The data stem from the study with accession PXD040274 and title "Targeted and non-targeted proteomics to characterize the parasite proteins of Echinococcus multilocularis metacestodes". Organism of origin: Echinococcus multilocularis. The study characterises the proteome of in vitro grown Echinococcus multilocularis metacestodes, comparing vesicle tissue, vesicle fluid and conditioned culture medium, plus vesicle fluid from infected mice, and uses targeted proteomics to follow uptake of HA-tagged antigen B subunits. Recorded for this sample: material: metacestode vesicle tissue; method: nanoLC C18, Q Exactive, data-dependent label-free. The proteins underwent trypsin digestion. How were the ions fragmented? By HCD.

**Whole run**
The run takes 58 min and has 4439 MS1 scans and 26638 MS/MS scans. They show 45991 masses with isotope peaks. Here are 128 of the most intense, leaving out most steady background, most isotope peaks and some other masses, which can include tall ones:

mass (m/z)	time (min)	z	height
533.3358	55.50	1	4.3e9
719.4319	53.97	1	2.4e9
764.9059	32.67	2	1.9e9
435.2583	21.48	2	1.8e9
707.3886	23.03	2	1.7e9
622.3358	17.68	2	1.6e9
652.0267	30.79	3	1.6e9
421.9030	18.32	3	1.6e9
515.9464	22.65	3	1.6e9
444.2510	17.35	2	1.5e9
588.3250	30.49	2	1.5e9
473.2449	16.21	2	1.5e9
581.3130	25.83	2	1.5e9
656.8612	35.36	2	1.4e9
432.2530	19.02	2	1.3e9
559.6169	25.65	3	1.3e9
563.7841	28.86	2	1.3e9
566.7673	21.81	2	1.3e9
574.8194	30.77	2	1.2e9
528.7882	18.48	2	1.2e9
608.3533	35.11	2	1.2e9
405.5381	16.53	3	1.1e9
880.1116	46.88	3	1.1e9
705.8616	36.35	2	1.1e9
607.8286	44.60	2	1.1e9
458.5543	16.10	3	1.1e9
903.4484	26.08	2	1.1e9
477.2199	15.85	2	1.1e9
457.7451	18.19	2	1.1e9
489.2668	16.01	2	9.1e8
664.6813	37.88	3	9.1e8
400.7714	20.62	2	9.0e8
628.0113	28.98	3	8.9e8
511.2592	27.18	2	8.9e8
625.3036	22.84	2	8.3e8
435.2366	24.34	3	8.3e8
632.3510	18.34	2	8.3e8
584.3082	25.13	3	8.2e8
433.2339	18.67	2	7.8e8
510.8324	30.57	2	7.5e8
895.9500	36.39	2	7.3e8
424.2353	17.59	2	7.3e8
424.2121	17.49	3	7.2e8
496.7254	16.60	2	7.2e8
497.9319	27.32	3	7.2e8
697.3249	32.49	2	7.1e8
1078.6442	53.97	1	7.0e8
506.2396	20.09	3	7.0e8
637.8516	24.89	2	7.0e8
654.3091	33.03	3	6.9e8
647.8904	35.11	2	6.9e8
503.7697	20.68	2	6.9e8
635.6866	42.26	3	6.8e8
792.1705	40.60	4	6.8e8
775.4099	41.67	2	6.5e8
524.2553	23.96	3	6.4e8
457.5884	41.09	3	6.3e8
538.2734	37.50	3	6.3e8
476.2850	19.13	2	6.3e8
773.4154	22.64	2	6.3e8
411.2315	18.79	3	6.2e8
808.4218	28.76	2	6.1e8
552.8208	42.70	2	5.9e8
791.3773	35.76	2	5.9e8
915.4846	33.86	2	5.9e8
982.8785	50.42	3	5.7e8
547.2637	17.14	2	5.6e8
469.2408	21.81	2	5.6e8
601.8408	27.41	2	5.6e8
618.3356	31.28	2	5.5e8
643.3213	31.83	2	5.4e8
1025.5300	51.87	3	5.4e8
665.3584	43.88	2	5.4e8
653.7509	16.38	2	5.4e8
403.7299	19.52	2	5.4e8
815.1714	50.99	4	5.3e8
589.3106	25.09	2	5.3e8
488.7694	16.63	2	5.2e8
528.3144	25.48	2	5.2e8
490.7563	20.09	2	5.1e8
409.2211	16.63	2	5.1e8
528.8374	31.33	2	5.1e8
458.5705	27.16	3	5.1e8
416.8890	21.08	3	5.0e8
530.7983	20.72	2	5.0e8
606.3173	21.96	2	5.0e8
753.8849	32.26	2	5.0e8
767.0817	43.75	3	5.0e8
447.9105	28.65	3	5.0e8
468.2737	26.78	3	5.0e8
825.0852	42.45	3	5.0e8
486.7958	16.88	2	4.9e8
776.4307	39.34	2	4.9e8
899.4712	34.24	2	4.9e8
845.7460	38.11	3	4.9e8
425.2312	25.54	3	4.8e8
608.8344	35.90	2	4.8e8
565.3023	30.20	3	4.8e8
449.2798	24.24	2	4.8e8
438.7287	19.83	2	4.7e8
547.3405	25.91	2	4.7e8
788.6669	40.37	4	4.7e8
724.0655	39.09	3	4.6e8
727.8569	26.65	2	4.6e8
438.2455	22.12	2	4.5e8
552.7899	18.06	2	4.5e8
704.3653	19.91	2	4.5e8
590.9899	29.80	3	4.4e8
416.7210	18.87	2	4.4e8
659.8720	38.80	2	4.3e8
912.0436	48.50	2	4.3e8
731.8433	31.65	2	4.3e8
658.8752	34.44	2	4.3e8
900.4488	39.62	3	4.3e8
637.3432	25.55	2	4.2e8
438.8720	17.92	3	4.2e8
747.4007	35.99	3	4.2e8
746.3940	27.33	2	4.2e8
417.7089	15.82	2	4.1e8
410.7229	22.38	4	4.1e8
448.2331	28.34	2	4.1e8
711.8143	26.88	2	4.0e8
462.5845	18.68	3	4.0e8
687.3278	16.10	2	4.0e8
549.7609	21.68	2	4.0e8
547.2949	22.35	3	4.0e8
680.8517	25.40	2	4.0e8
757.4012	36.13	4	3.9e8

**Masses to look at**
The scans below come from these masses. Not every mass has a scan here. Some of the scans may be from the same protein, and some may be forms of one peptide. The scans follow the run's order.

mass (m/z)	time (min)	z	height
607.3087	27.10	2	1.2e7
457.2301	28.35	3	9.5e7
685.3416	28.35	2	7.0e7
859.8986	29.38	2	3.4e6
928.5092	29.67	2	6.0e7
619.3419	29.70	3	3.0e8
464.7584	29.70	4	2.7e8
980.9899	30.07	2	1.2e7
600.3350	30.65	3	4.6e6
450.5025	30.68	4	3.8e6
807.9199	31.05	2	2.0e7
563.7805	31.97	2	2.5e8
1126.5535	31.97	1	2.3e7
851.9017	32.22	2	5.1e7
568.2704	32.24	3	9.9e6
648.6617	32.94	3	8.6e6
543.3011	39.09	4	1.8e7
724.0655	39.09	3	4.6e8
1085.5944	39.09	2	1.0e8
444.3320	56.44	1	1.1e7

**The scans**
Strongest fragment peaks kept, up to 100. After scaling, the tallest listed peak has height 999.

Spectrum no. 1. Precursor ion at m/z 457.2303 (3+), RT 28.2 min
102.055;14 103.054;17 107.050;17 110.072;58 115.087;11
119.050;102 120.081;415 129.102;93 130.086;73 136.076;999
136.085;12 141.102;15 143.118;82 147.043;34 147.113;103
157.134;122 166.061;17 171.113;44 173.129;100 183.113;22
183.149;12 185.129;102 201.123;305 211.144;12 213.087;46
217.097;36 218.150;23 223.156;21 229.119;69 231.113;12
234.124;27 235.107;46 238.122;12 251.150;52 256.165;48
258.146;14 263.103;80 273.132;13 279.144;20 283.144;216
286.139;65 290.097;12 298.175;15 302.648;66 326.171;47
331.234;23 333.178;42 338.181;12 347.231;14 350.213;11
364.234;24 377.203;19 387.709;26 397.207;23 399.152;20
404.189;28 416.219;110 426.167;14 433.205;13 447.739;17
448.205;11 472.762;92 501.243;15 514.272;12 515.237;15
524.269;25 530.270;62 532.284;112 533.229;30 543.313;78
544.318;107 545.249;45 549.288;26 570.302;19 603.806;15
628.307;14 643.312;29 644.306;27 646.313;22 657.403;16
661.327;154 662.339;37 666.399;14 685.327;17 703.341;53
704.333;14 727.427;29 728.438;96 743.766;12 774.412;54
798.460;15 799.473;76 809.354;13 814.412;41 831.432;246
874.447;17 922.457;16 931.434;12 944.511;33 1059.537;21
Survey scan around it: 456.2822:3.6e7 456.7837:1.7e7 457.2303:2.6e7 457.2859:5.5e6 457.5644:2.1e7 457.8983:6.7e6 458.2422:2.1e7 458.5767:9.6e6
Peak identities: y1 +K at 147.11 | y4 +NRD at 532.28 | y5 +E at 661.33 | y6 +L at 774.41 | y6++ at 387.71 | y7 +G at 831.43 | y7++ at 416.22 | y8 +L at 944.51 | y8++ at 472.76 | y9 +D at 1059.54 | y9++ at 530.27 | y10++ +F at 603.81 | b3 +YFD at 426.17 | y1-H2O at 129.10 | y1-NH3 at 130.09 | y4-H2O at 514.27 | y5-H2O at 643.31 | y5-NH3 at 644.31 | y7-NH3 at 814.41 | a2 at 283.14 | LG-CO internal at 143.12 | LG internal at 171.11 | DL-CO internal at 201.12 | DL internal at 229.12 | FD-CO internal at 235.11 | FD internal at 263.10 | DLG internal at 286.14 | FDLG internal at 433.21 | imm E at 102.06 | imm F at 120.08 | imm Y at 136.08
Best candidate: YFDLGLENRDK
Reliability: almost certain, 99%

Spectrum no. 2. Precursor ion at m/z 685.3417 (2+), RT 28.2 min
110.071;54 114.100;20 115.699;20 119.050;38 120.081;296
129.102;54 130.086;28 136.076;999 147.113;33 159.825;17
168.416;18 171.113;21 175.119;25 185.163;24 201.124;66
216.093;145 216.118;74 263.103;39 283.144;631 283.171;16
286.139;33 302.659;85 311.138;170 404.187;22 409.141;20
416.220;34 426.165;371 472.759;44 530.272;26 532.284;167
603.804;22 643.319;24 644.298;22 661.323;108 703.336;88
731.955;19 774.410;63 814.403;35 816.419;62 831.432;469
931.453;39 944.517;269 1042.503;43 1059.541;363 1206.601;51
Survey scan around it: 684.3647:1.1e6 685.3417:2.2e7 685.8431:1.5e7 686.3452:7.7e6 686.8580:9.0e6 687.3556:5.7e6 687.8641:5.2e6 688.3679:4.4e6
The same neutral mass as scan 1, at another charge and at about the same time. The peaks in common include scan 1's y6, y7, y7++, y8, y8++, y9, y9++ and y10++.
Peak identities: y1 +K at 147.11 | y4 +NRD at 532.28 | y5 +E at 661.32 | y6 +L at 774.41 | y7 +G at 831.43 | y7++ at 416.22 | y8 +L at 944.52 | y8++ at 472.76 | y9 +D at 1059.54 | y9++ at 530.27 | y10 +F at 1206.60 | y10++ at 603.80 | b2 +YF at 311.14 | b3 +D at 426.17 | y1-H2O at 129.10 | y1-NH3 at 130.09 | y5-H2O at 643.32 | y5-NH3 at 644.30 | y7-NH3 at 814.40 | y9-NH3 at 1042.50 | a2 at 283.14 | LG internal at 171.11 | FD internal at 263.10 | DLG internal at 286.14 | imm F at 120.08 | imm Y at 136.08
Best candidate: YFDLGLENRDK
Reliability: almost certain, 99%

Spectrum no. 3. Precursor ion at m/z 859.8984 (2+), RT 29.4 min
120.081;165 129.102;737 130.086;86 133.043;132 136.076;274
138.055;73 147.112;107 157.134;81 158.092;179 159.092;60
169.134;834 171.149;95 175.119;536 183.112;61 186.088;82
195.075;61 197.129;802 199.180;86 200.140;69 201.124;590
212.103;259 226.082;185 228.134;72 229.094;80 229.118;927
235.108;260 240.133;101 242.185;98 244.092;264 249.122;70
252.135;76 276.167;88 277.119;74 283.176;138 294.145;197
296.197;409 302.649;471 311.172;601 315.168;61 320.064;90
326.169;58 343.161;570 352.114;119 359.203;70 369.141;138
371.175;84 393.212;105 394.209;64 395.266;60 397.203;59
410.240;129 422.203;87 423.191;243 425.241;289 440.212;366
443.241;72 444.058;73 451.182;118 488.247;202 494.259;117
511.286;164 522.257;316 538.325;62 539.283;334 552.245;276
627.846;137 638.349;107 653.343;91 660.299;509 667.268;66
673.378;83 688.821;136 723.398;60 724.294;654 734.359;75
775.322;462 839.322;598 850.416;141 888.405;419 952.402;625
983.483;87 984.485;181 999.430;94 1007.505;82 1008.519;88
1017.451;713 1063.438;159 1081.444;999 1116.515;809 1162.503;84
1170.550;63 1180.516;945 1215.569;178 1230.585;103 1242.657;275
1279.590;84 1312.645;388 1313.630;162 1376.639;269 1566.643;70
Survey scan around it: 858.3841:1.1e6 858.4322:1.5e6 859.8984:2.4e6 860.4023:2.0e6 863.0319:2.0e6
Peak identities: y1 +R at 175.12 | y2 +T at 276.17 | y4 +EM[Oxidation] at 552.25 | y5 +D at 667.27 | y6 +G at 724.29 | y7 +D at 839.32 | y8 +L at 952.40 | y9 +E at 1081.44 | y10 +V at 1180.52 | y11 +V at 1279.59 | y12 +P at 1376.64 | y12++ at 688.82 | b2 +VE at 229.12 | b3 +N at 343.16 | b4 +P at 440.21 | b5 +V at 539.28 | b6 +V at 638.35 | y1-NH3 at 158.09 | y3-CH4SO at 359.20 | y4-CH4SO at 488.25 | y6-CH4SO at 660.30 | y7-CH4SO at 775.32 | y8-CH4SO at 888.41 | y9-CH4SO at 1017.45 | y9-H2O at 1063.44 | y10-CH4SO at 1116.52 | y10-H2O at 1162.50 | y12-CH4SO at 1312.65 | b4-H2O at 422.20 | b4-NH3 at 423.19 | b5-NH3 at 522.26 | a2 at 201.12 | a3 at 315.17 | a5 at 511.29 | PVV internal at 296.20 | NPV internal at 311.17 | NPVV internal at 410.24 | PVVE internal at 425.24 | PVVEL internal at 538.33
Best candidate: VENPVVELDGDEM[Oxidation]TR
Reliability: almost certain, 99%

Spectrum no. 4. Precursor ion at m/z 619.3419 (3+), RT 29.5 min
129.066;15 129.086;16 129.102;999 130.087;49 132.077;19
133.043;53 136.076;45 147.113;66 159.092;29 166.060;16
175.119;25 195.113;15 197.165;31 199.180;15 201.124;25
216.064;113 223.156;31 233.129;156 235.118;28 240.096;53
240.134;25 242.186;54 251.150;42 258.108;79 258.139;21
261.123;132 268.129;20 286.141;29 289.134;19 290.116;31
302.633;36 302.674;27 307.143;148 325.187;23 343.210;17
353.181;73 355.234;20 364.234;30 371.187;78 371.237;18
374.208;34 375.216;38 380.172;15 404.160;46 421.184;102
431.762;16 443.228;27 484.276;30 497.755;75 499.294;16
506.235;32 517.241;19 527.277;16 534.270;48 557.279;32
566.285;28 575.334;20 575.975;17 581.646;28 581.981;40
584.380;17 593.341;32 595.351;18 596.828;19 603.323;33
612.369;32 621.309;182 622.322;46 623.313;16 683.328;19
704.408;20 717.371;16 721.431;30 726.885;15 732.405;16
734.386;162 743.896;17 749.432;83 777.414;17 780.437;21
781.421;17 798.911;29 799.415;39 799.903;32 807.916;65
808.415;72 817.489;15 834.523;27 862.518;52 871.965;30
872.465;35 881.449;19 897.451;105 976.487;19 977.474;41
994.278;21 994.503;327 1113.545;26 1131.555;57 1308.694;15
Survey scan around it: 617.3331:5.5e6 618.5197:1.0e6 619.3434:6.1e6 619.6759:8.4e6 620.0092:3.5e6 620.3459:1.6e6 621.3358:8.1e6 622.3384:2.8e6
Peak identities: y1 +K at 147.11 | y2 +C[Carbamidomethyl] at 307.14 | y3 +N at 421.18 | y4 +L at 534.27 | y5 +S at 621.31 | y6 +L at 734.39 | y7 +Y at 897.45 | y8 +P at 994.50 | y8++ at 497.76 | y9 +H at 1131.56 | y9++ at 566.29 | y13++ at 807.92 | y14++ +K at 871.97 | y14+++ at 581.65 | b2 +IK at 242.19 | b4 +EQ at 499.29 | b5 +L at 612.37 | b7 +LH at 862.52 | b7++ at 431.76 | y1-H2O at 129.10 | y1-NH3 at 130.09 | y2-H2O at 289.13 | y2-NH3 at 290.12 | y3-NH3 at 404.16 | y4-NH3 at 517.24 | y8-H2O at 976.49 | y8-NH3 at 977.47 | y9-H2O at 1113.55 | y9-H2O++ at 557.28 | y13-H2O++ at 798.91 | y13-NH3++ at 799.42 | b5-NH3 at 595.35 | a5 at 584.38 | a7 at 834.52 | QLL internal at 355.23 | LLH internal at 364.23 | PYL internal at 374.21 | EQLL internal at 484.28 | imm C(cam) at 133.04 | imm Y at 136.08 | y14+++ 13C at 581.98 | y13++ 13C at 808.42 | y14++ 13C at 872.47
Best candidate: IKEQLLHPYLSLNC[Carbamidomethyl]K
Reliability: almost certain, 99%

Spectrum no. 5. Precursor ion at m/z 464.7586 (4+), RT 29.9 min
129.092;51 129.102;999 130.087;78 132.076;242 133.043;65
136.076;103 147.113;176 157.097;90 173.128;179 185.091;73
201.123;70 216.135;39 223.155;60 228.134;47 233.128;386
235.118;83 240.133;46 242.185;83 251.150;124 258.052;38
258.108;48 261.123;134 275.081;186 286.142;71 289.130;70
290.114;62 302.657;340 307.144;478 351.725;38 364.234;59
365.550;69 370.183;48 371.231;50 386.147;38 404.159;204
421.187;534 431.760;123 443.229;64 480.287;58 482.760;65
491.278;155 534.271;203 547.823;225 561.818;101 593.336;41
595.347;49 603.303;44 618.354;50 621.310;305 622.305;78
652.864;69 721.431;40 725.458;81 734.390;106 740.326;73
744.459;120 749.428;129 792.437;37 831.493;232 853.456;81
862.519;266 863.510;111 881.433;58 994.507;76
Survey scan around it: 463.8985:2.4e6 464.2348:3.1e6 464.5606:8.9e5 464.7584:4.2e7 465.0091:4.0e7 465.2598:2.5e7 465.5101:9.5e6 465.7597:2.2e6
Same neutral mass as scan 4, at another charge and at about the same time. Shared peaks include scan 4's b7++, y1, y2, y3, y4, y5, y6 and y8.
Peak identities: y1 +K at 147.11 | y2 +C[Carbamidomethyl] at 307.14 | y3 +N at 421.19 | y4 +L at 534.27 | y5 +S at 621.31 | y6 +L at 734.39 | y8 +PY at 994.51 | b2 +IK at 242.19 | b3 +E at 371.23 | b6 +QLL at 725.46 | b7 +H at 862.52 | b7++ at 431.76 | b8++ +P at 480.29 | b9++ +Y at 561.82 | b10++ +L at 618.35 | y1-H2O at 129.10 | y1-NH3 at 130.09 | y2-NH3 at 290.11 | y3-NH3 at 404.16 | y5-H2O at 603.30 | b5-NH3 at 595.35 | b11-H2O++ at 652.86 | LLH internal at 364.23 | imm C(cam) at 133.04 | imm Y at 136.08
Best candidate: IKEQLLHPYLSLNC[Carbamidomethyl]K
Reliability: almost certain, 99%

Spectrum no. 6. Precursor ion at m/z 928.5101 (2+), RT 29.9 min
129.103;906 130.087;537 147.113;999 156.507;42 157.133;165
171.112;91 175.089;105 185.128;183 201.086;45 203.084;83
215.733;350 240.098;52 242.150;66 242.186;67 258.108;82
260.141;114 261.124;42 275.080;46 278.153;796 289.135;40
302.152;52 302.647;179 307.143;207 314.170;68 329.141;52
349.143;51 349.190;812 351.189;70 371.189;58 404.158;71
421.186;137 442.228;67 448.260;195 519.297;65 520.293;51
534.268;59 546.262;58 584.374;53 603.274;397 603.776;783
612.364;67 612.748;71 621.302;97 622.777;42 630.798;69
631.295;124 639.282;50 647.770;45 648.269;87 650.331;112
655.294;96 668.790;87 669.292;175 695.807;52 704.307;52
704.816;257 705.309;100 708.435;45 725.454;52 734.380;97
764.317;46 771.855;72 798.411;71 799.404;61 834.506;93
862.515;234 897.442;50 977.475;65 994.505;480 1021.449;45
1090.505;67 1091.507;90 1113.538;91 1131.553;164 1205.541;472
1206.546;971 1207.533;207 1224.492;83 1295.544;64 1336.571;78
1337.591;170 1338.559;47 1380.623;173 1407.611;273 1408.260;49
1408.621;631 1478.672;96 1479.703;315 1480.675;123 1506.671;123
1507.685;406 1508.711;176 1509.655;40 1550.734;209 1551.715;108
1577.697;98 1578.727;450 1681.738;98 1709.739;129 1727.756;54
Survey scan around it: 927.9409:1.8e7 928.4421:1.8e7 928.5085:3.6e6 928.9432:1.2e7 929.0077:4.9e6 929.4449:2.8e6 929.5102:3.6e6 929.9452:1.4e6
The same neutral mass as scan 5, in a different charge state and at about the same time. Recurring here: scan 5's b7, y1, y2, y3, y4, y5, y6 and y8.
Peak identities: y1 +K at 147.11 | y2 +C[Carbamidomethyl] at 307.14 | y3 +N at 421.19 | y4 +L at 534.27 | y5 +S at 621.30 | y6 +L at 734.38 | y7 +Y at 897.44 | y8 +P at 994.51 | y9 +H at 1131.55 | b2 +IK at 242.19 | b5 +EQL at 612.36 | b6 +L at 725.45 | b7 +H at 862.52 | y1-H2O at 129.10 | y1-NH3 at 130.09 | y3-NH3 at 404.16 | y8-NH3 at 977.48 | y9-H2O at 1113.54 | y13-NH3++ at 799.40 | b6-NH3 at 708.44 | a5 at 584.37 | EQL internal at 371.19
Best candidate: IKEQLLHPYLSLNC[Carbamidomethyl]K
Reliability: almost certain, 99%
Likely also present: LAEQAERYEDMAVAMK, 2+, precursor 927.94. Ions: b2 at 185.13 | y2 at 278.15 | b3 at 314.17 | y3 at 349.19 | b4 at 442.23 | y4 at 448.26 | y5 at 519.30 | y6 at 650.33 | b7 at 798.41 | b10 at 1205.54 | b12 at 1407.61

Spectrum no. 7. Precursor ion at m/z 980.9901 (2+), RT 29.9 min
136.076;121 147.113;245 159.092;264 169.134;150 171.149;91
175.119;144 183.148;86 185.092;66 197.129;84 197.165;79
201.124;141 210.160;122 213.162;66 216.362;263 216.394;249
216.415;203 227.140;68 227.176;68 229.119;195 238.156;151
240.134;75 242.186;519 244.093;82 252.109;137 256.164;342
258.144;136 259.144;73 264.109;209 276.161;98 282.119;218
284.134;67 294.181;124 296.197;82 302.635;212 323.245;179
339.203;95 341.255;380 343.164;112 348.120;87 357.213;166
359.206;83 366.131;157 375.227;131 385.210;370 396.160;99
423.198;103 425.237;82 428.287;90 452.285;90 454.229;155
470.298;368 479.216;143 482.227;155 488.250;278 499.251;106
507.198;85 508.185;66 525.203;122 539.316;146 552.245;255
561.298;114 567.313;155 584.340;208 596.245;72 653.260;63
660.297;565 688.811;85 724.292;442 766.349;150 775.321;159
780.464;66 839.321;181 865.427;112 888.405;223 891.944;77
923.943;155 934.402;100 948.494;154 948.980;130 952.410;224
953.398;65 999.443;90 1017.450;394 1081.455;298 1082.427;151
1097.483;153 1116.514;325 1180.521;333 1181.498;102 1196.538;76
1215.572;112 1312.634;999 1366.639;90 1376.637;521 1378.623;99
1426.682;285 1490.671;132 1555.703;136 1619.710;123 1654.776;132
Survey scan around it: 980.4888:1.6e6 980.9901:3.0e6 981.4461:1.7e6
Peak identities: y1 +R at 175.12 | y3 +M[Oxidation]T at 423.20 | y4 +E at 552.25 | y6 +GD at 724.29 | y7 +D at 839.32 | y8 +L at 952.41 | y9 +E at 1081.46 | y10 +V at 1180.52 | y12 +PV at 1376.64 | y12++ at 688.81 | y13 +N at 1490.67 | y14 +E at 1619.71 | y16++ +KV at 923.94 | b2 +IK at 242.19 | b3 +V at 341.26 | b4 +E at 470.30 | b5 +N at 584.34 | b7 +PV at 780.46 | y2-NH3 at 259.14 | y3-CH4SO at 359.21 | y4-CH4SO at 488.25 | y6-CH4SO at 660.30 | y7-CH4SO at 775.32 | y8-CH4SO at 888.41 | y8-H2O at 934.40 | y9-CH4SO at 1017.45 | y10-CH4SO at 1116.51 | y12-CH4SO at 1312.63 | y13-CH4SO at 1426.68 | y16-CH4SO++ at 891.94 | b3-H2O at 323.25 | b4-H2O at 452.29 | b5-NH3 at 567.31 | precursor-CH4SO++ at 948.49 | PVV internal at 296.20 | KVE-H2O internal at 339.20 | VEN internal at 343.16 | KVE internal at 357.21 | PVVE internal at 425.24
Best candidate: IKVENPVVELDGDEM[Oxidation]TR selected as M+1
Reliability: almost certain, 99%

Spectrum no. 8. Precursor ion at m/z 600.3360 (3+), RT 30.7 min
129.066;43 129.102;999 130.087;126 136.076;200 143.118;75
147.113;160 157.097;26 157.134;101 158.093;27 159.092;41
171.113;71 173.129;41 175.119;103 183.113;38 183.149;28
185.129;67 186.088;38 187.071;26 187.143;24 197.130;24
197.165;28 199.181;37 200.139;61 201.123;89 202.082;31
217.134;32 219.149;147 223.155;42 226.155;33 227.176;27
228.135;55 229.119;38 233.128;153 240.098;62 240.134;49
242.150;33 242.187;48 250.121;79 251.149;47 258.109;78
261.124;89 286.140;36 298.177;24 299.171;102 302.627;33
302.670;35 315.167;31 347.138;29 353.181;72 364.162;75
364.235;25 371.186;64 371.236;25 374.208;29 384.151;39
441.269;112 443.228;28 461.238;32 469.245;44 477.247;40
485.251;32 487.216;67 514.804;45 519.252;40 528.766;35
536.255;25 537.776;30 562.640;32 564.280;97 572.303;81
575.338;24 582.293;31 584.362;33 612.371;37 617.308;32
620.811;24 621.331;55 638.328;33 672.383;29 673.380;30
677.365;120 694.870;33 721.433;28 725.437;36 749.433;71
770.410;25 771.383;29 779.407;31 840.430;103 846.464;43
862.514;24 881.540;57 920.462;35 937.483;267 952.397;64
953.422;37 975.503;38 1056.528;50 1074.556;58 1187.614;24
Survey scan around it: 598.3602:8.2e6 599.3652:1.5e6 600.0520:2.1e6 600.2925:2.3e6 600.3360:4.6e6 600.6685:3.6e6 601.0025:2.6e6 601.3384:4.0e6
Against scan 4, the neutral mass is about 57.02 Da lighter. Recurring here: that scan's b2, b5, b7 and y1. Moved by the same mass: scan 4's y2 to 250.12, y3 to 364.16, y4 to 477.25, y5 to 564.28, y6 to 677.37.
Peak identities: y1 +K at 147.11 | y2 +C at 250.12 | y3 +N at 364.16 | y4 +L at 477.25 | y5 +S at 564.28 | y6 +L at 677.37 | y7 +Y at 840.43 | y8 +P at 937.48 | y8++ at 469.25 | y9++ +H at 537.78 | y10 +L at 1187.61 | y13++ +EQL at 779.41 | y14+++ +K at 562.64 | b2 +IK at 242.19 | b5 +EQL at 612.37 | b7 +LH at 862.51 | y1-H2O at 129.10 | y1-NH3 at 130.09 | y3-NH3 at 347.14 | y8-NH3 at 920.46 | y9-H2O at 1056.53 | y9-H2O++ at 528.77 | y13-H2O++ at 770.41 | b5-NH3++ at 298.18 | SLN internal at 315.17 | LLH internal at 364.24 | PYL internal at 374.21 | PYLS internal at 461.24 | imm Y at 136.08
Best candidate: IKEQLLHPYLSLNCK
Reliability: almost certain, 99%

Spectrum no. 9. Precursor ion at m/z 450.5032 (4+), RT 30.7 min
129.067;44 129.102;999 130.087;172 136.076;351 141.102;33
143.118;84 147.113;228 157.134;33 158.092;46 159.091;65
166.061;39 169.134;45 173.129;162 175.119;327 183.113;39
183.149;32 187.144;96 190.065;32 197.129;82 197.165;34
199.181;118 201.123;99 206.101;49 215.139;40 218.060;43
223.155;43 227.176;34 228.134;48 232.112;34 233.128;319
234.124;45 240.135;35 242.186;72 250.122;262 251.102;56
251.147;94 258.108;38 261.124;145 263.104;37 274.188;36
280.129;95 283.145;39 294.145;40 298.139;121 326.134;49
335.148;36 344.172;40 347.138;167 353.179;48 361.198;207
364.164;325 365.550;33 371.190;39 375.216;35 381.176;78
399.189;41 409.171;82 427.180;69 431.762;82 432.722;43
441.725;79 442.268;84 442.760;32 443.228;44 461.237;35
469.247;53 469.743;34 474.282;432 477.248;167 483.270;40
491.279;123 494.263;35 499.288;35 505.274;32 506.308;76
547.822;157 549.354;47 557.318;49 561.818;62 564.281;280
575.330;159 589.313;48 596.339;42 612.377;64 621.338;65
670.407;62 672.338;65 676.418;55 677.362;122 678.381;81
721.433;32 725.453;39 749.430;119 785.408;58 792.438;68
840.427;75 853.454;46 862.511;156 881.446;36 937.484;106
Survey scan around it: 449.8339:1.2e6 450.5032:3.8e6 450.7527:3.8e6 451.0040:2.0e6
The same neutral mass as scan 8, at another charge and at about the same time. The peaks in common include scan 8's y2, y3, y4, y5, y6, y7, y8 and y8++.
Peak identities: y1 +K at 147.11 | y2 +C at 250.12 | y3 +N at 364.16 | y4 +L at 477.25 | y5 +S at 564.28 | y6 +L at 677.36 | y7 +Y at 840.43 | y8 +P at 937.48 | y8++ at 469.25 | b2 +IK at 242.19 | b4 +EQ at 499.29 | b5 +L at 612.38 | b6 +L at 725.45 | b7 +H at 862.51 | b7++ at 431.76 | b9++ +PY at 561.82 | y1-H2O at 129.10 | y1-NH3 at 130.09 | y2-H2O at 232.11 | y3-NH3 at 347.14 | EQL-H2O internal at 353.18 | EQL internal at 371.19 | PYLS internal at 461.24 | imm Y at 136.08
Best candidate: IKEQLLHPYLSLNCK
Reliability: almost certain, 99%

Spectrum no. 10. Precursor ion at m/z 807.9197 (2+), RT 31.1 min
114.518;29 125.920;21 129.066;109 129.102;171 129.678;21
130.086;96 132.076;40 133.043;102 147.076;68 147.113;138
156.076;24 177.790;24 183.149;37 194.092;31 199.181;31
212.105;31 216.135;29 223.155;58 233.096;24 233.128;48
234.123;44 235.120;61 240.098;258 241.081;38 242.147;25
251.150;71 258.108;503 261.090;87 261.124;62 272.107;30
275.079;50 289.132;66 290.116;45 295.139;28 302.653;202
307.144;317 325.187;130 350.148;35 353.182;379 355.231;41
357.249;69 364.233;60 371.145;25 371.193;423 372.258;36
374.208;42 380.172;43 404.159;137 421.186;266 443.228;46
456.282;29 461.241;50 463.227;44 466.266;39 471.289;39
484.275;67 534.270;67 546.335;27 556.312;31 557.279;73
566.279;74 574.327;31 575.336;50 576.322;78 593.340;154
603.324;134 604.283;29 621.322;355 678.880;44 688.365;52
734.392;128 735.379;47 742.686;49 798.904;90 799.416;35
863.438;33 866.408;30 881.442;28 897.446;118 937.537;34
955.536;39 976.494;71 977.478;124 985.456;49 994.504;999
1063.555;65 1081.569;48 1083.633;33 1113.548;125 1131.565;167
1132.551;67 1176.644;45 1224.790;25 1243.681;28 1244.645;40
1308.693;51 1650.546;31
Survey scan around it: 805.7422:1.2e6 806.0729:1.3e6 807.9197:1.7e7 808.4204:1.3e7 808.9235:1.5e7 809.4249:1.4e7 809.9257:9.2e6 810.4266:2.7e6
Relative to scan 4, the neutral mass is about 241.18 Da lighter. The peaks in common include scan 4's y2, y3, y4, y6, y7, y8, y9 and y9++. Shifted by that mass: scan 4's b4 to 258.11 (b2 here), b5 to 371.19 (b3 here).
Peak identities: y1 +K at 147.11 | y2 +C[Carbamidomethyl] at 307.14 | y3 +N at 421.19 | y4 +L at 534.27 | y6 +LS at 734.39 | y7 +Y at 897.45 | y8 +P at 994.50 | y9 +H at 1131.57 | y9++ at 566.28 | y10 +L at 1244.65 | b2 +EQ at 258.11 | b3 +L at 371.19 | b4 +L at 484.28 | b9 at 1081.57 | b11 +LN at 1308.69 | y1-H2O at 129.10 | y1-NH3 at 130.09 | y2-H2O at 289.13 | y2-NH3 at 290.12 | y3-NH3 at 404.16 | y8-H2O at 976.49 | y8-NH3 at 977.48 | y9-H2O at 1113.55 | y9-H2O++ at 557.28 | b2-H2O at 240.10 | b2-NH3 at 241.08 | b3-H2O at 353.18 | b4-H2O at 466.27 | b5-H2O at 603.32 | b7-H2O at 863.44 | b9-H2O at 1063.56 | b10-H2O at 1176.64 | a4 at 456.28 | LH-CO internal at 223.16 | PY-CO internal at 233.13 | HP internal at 235.12 | LH internal at 251.15 | PY internal at 261.12 | NC[Carbamidomethyl] internal at 275.08 | QLL internal at 355.23 | LLH internal at 364.23 | PYL internal at 374.21 | PYLS internal at 461.24 | PYLSL internal at 574.33 | PYLSLN internal at 688.37 | imm C(cam) at 133.04
Best candidate: EQLLHPYLSLNC[Carbamidomethyl]K
Reliability: almost certain, 99%

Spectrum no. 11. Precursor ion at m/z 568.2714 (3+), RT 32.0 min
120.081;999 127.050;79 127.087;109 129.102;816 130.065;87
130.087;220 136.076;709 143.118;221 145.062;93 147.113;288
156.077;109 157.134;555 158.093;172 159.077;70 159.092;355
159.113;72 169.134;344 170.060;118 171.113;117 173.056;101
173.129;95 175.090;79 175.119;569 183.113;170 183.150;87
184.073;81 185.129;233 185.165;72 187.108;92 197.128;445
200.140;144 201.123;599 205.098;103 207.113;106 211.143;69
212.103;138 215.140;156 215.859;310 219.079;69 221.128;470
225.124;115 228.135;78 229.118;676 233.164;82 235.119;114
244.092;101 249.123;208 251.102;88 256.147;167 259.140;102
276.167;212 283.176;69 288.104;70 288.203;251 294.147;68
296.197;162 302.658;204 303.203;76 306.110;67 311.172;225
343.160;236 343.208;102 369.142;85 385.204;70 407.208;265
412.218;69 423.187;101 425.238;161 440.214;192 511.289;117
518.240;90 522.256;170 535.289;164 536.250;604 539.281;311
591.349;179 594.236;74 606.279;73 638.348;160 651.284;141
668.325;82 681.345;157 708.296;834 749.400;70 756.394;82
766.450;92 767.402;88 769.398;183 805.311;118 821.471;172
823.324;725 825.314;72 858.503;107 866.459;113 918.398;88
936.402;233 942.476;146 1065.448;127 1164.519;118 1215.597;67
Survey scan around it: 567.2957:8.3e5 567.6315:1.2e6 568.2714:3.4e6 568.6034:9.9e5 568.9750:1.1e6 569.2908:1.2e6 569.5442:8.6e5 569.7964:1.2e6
Relative to scan 3, this peptide measures about 15.99 Da lighter. The peaks in common include scan 3's b2, b3, b4, b5, b6, y1 and y2. Shifted by that mass: scan 3's y4 to 536.25, y5 to 651.28, y6 to 708.30, y7 to 823.32, y8 to 936.40.
Peak identities: y1 +R at 175.12 | y2 +T at 276.17 | y3 +M at 407.21 | y4 +E at 536.25 | y5 +D at 651.28 | y6 +G at 708.30 | y7 +D at 823.32 | y8 +L at 936.40 | y9 +E at 1065.45 | y10 +V at 1164.52 | b2 +VE at 229.12 | b3 +N at 343.16 | b4 +P at 440.21 | b5 +V at 539.28 | b6 +V at 638.35 | y1-NH3 at 158.09 | y2-NH3 at 259.14 | y4-H2O at 518.24 | y7-H2O at 805.31 | y8-H2O at 918.40 | b4-NH3 at 423.19 | b5-NH3 at 522.26 | a2 at 201.12 | a4 at 412.22 | a5 at 511.29 | PVV internal at 296.20 | NPV internal at 311.17 | PVVE internal at 425.24
Best candidate: VENPVVELDGDEMTR
Reliability: almost certain, 99%

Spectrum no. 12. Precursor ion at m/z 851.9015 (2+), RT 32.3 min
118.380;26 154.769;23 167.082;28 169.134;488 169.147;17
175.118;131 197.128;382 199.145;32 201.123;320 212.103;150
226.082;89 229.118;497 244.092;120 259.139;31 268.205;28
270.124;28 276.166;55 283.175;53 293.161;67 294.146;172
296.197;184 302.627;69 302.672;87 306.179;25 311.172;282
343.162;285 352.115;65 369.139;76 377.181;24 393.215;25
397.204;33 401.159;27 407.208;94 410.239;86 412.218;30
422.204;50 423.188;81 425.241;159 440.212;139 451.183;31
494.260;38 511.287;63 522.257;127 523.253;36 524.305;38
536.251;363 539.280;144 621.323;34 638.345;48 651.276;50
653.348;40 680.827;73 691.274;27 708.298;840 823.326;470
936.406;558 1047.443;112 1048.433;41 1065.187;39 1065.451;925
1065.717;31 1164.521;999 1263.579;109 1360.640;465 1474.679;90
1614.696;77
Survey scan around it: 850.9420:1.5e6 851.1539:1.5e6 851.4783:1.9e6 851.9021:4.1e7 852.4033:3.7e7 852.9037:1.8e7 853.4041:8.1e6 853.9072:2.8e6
The same neutral mass as scan 11, in a different charge state and at about the same time. Shared peaks include scan 11's y3, y4, y5, y6, y7, y8, y9 and y10.
Peak identities: y1 +R at 175.12 | y2 +T at 276.17 | y3 +M at 407.21 | y4 +E at 536.25 | y5 +D at 651.28 | y6 +G at 708.30 | y7 +D at 823.33 | y8 +L at 936.41 | y9 +E at 1065.45 | y10 +V at 1164.52 | y11 +V at 1263.58 | y12 +P at 1360.64 | y12++ at 680.83 | y13 +N at 1474.68 | b2 +VE at 229.12 | b3 +N at 343.16 | b4 +P at 440.21 | b5 +V at 539.28 | b6 +V at 638.35 | y2-NH3 at 259.14 | y6-NH3 at 691.27 | y9-H2O at 1047.44 | y9-NH3 at 1048.43 | b4-H2O at 422.20 | b4-NH3 at 423.19 | b5-NH3 at 522.26 | b6-NH3 at 621.32 | a2 at 201.12 | a4 at 412.22 | a5 at 511.29 | PV-CO internal at 169.13 | PV internal at 197.13 | VV internal at 199.15 | NP internal at 212.10 | EN-H2O internal at 226.08 | EN internal at 244.09 | PVV internal at 296.20 | NPV internal at 311.17 | NPVV internal at 410.24 | PVVE internal at 425.24 | PVVELD internal at 653.35
Best candidate: VENPVVELDGDEMTR
Reliability: almost certain, 99%

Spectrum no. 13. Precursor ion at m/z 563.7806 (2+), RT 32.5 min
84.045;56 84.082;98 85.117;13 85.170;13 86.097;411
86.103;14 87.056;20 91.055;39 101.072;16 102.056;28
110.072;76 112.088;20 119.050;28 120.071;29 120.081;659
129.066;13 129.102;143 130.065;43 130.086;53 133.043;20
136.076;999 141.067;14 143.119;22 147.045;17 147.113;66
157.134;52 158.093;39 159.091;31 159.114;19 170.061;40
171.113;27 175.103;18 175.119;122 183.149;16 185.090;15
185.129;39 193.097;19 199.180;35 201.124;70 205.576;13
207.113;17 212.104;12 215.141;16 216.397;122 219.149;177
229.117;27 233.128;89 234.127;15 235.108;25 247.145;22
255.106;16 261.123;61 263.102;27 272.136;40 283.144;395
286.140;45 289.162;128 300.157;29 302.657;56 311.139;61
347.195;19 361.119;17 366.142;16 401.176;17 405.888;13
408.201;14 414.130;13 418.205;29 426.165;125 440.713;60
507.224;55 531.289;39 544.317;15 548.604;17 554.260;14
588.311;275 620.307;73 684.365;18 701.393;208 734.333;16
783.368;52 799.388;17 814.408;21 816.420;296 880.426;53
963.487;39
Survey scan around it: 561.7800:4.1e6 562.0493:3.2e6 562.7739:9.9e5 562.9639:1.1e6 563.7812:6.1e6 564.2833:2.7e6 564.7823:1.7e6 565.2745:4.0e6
Against scan 2, this peptide measures about 243.12 Da lighter. Recurring here: scan 2's b2 and b3. Moved by the same mass: that scan's y4 to 289.16 (y2 here), y5 to 418.21 (y3 here), y6 to 531.29 (y4 here), y7 to 588.31 (y5 here), y8 to 701.39 (y6 here).
Peak identities: y1 +R at 175.12 | y2 +N at 289.16 | y3 +E at 418.21 | y4 +L at 531.29 | y5 +G at 588.31 | y6 +L at 701.39 | y7 +D at 816.42 | y8 +F at 963.49 | b2 +YF at 311.14 | b3 +D at 426.17 | y1-NH3 at 158.09 | y2-NH3 at 272.14 | y3-NH3 at 401.18 | y6-NH3 at 684.37 | y7-NH3 at 799.39 | a2 at 283.14 | LG-CO internal at 143.12 | LG internal at 171.11 | DL-CO internal at 201.12 | DL internal at 229.12 | FD-CO internal at 235.11 | FD internal at 263.10 | DLG internal at 286.14 | GLE internal at 300.16 | imm E-H2O at 84.05 | imm L/I at 86.10 | imm N at 87.06 | imm E at 102.06 | imm R-NH3 at 112.09 | imm F at 120.08 | imm Y at 136.08
Best candidate: YFDLGLENR
Reliability: almost certain, 99%

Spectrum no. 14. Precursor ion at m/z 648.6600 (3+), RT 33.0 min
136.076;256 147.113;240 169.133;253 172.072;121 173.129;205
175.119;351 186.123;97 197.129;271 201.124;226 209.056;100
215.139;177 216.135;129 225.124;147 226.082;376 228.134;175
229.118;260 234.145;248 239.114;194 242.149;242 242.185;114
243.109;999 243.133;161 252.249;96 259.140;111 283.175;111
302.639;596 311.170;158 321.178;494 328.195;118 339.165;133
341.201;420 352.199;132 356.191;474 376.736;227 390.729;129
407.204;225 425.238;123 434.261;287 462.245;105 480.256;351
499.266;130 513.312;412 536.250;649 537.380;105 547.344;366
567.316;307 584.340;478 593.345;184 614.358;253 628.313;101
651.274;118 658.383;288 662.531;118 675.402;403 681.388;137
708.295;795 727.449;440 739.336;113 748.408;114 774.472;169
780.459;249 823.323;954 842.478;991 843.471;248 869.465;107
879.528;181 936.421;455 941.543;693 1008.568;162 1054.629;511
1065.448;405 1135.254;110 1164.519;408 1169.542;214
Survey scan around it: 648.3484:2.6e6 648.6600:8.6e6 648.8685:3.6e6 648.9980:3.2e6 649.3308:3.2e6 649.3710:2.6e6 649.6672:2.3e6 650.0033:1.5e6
Compared with scan 11, the neutral mass is about 241.17 Da heavier. The peaks in common include scan 11's y1, y3, y4, y5, y6, y7, y9 and y10. Moved by the same mass: scan 11's b3 to 584.34 (b5 here), b4 to 681.39 (b6 here), b5 to 780.46 (b7 here), b6 to 879.53 (b8 here).
Peak identities: y1 +R at 175.12 | y3 +MT at 407.20 | y4 +E at 536.25 | y5 +D at 651.27 | y6 +G at 708.30 | y7 +D at 823.32 | y9 +EL at 1065.45 | y10 +V at 1164.52 | b2 +IK at 242.19 | b5 +VEN at 584.34 | b6 +P at 681.39 | b6++ at 341.20 | b7 +V at 780.46 | b7++ at 390.73 | b8 +V at 879.53 | b9 +E at 1008.57 | y2-NH3 at 259.14 | b5-NH3 at 567.32 | NPV internal at 311.17 | PVVE internal at 425.24
Best candidate: IKVENPVVELDGDEMTR
Reliability: highly likely, 90%
Likely also present: IQTHIFEEGNVQLLSSK, 3+, precursor 648.35. Ions: y1 at 147.11 | y2 at 234.15 | b2 at 242.15 | y3 at 321.18 | y4 at 434.26 | b4 at 480.26 | y5 at 547.34 | y6 at 675.40 | y7 at 774.47

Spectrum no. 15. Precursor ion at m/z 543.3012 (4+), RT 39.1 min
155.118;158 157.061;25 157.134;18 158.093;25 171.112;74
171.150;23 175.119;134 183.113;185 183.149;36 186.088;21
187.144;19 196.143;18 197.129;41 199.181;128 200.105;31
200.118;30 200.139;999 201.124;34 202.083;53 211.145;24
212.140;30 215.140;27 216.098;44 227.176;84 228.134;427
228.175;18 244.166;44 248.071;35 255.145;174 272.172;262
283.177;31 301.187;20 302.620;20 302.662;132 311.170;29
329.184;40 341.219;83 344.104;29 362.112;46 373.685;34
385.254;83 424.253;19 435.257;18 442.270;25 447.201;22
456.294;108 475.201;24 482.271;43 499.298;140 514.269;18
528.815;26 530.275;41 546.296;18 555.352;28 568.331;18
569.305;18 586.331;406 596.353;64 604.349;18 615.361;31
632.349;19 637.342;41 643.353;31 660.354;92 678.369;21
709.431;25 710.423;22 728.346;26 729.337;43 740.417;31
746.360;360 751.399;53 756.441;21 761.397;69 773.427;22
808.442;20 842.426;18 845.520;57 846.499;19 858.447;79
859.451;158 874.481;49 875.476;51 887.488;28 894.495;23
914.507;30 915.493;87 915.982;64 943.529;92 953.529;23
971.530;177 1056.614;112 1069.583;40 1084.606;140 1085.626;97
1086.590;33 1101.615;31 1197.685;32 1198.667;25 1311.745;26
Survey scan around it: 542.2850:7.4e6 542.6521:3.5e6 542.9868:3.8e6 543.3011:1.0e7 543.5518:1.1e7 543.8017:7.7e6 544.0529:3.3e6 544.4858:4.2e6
Peak identities: y1 +R at 175.12 | y2 +P at 272.17 | y3 +I at 385.25 | y4 +N at 499.30 | y5 +S at 586.33 | y6 +C[Carbamidomethyl] at 746.36 | y6++ at 373.69 | y7 +I at 859.45 | y9 +PI at 1069.58 | y12++ +FRE at 751.40 | y16++ at 915.49 | b2 +NI at 228.13 | b3 +I at 341.22 | b10 at 1101.62 | b11 +P at 1198.67 | b12 +I at 1311.75 | y1-NH3 at 158.09 | y2-NH3 at 255.15 | y4-NH3 at 482.27 | y5-NH3 at 569.31 | y6-H2O at 728.35 | y6-NH3 at 729.34 | y7-NH3 at 842.43 | a2 at 200.14 | IG internal at 171.11 | PI-CO internal at 183.15 | TI-CO internal at 187.14 | TI-H2O internal at 197.13 | II-CO internal at 199.18 | SN internal at 202.08 | PI internal at 211.15 | TI internal at 215.14 | GGT internal at 216.10 | II internal at 227.18 | C[Carbamidomethyl]S internal at 248.07 | IGGT internal at 329.18 | C[Carbamidomethyl]SN-H2O internal at 344.10 | C[Carbamidomethyl]SN internal at 362.11 | IC[Carbamidomethyl]SN internal at 475.20 | FREP internal at 530.28
Best candidate: NIIGGTIFREPIIC[Carbamidomethyl]SNIPR
Reliability: almost certain, 99%

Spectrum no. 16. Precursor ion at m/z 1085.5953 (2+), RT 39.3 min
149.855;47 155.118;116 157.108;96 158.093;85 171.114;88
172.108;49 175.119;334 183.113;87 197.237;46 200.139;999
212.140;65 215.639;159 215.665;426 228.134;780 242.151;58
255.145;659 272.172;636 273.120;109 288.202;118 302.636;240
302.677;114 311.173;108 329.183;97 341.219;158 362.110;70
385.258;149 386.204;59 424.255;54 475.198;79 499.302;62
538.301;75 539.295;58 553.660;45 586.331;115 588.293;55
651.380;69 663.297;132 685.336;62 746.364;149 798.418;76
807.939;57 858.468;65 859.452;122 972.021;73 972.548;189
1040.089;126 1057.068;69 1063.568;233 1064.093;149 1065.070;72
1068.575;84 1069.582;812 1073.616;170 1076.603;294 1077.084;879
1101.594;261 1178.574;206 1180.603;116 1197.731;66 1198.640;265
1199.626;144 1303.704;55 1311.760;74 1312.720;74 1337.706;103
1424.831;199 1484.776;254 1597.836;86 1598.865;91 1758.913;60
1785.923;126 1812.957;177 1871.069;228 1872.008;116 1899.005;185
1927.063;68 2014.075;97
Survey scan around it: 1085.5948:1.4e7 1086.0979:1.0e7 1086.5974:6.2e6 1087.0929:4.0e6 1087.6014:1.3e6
The same neutral mass as scan 15, at another charge and at about the same time. Shared peaks include scan 15's y1, y2, y3, y4, y5, y6, y7 and y9.
Peak identities: y1 +R at 175.12 | y2 +P at 272.17 | y3 +I at 385.26 | y4 +N at 499.30 | y5 +S at 586.33 | y6 +C[Carbamidomethyl] at 746.36 | y7 +I at 859.45 | y9 +PI at 1069.58 | y13++ at 807.94 | y14++ +T at 858.47 | y17++ +IGG at 972.02 | b2 +NI at 228.13 | b3 +I at 341.22 | b9 at 972.55 | b10 +E at 1101.59 | b11 +P at 1198.64 | b12 +I at 1311.76 | b13 +I at 1424.83 | b16 +C[Carbamidomethyl]SN at 1785.92 | b17 +I at 1899.01 | y1-H2O at 157.11 | y1-NH3 at 158.09 | y2-NH3 at 255.15 | y10-H2O at 1180.60 | y11-NH3 at 1337.71 | y12-NH3 at 1484.78 | y13-NH3 at 1597.84 | y16-NH3 at 1812.96 | b6-H2O at 538.30 | b7-H2O at 651.38 | a2 at 200.14 | a10 at 1073.62 | precursor-H2O++ at 1076.60 | precursor-NH3++ at 1077.08 | IG internal at 171.11 | IGGT internal at 329.18 | C[Carbamidomethyl]SN internal at 362.11 | IC[Carbamidomethyl]SN internal at 475.20 | PIIC[Carbamidomethyl]SN internal at 685.34
Best candidate: NIIGGTIFREPIIC[Carbamidomethyl]SNIPR
Reliability: almost certain, 99%

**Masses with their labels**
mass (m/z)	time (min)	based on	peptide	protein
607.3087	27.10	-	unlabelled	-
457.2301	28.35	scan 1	YFDLGLENRDK	Isocitrate dehydrogenase [NADP] (A0A068YDW6)
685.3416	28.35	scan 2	YFDLGLENRDK	Isocitrate dehydrogenase [NADP] (A0A068YDW6)
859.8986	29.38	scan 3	VENPVVELDGDEM[Oxidation]TR	Isocitrate dehydrogenase [NADP] (A0A068YDW6)
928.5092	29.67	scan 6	IKEQLLHPYLSLNC[Carbamidomethyl]K	Isocitrate dehydrogenase [NADP] (A0A068YDW6)
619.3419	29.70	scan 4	IKEQLLHPYLSLNC[Carbamidomethyl]K	Isocitrate dehydrogenase [NADP] (A0A068YDW6)
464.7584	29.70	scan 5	IKEQLLHPYLSLNC[Carbamidomethyl]K	Isocitrate dehydrogenase [NADP] (A0A068YDW6)
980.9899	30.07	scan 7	IKVENPVVELDGDEM[Oxidation]TR selected as M+1	Isocitrate dehydrogenase [NADP] (A0A068YDW6)
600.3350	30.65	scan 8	IKEQLLHPYLSLNCK	Isocitrate dehydrogenase [NADP] (A0A068YDW6)
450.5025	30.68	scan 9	IKEQLLHPYLSLNCK	Isocitrate dehydrogenase [NADP] (A0A068YDW6)
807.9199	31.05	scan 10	EQLLHPYLSLNC[Carbamidomethyl]K	Isocitrate dehydrogenase [NADP] (A0A068YDW6)
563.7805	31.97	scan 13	YFDLGLENR	Isocitrate dehydrogenase [NADP] (A0A068YDW6)
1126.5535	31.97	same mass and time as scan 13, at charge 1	YFDLGLENR	Isocitrate dehydrogenase [NADP] (A0A068YDW6)
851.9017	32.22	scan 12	VENPVVELDGDEMTR	Isocitrate dehydrogenase [NADP] (A0A068YDW6)
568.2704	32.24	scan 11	VENPVVELDGDEMTR	Isocitrate dehydrogenase [NADP] (A0A068YDW6)
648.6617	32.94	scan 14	IKVENPVVELDGDEMTR	Isocitrate dehydrogenase [NADP] (A0A068YDW6)
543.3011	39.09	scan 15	NIIGGTIFREPIIC[Carbamidomethyl]SNIPR	Isocitrate dehydrogenase [NADP] (A0A068YDW6)
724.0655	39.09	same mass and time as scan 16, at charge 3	NIIGGTIFREPIIC[Carbamidomethyl]SNIPR	Isocitrate dehydrogenase [NADP] (A0A068YDW6)
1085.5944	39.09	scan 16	NIIGGTIFREPIIC[Carbamidomethyl]SNIPR	Isocitrate dehydrogenase [NADP] (A0A068YDW6)
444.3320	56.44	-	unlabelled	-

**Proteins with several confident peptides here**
- Scans 1, 2, 3, 4, 5, 6, 7, 8, 9, 10, 11, 12, 13, 14, 15 and 16: 7 peptides of Isocitrate dehydrogenase [NADP] (EmuJ_001068500, A0A068YDW6). These scans cover residues 15-31, 37-62 and 112-130 of its 419 residues.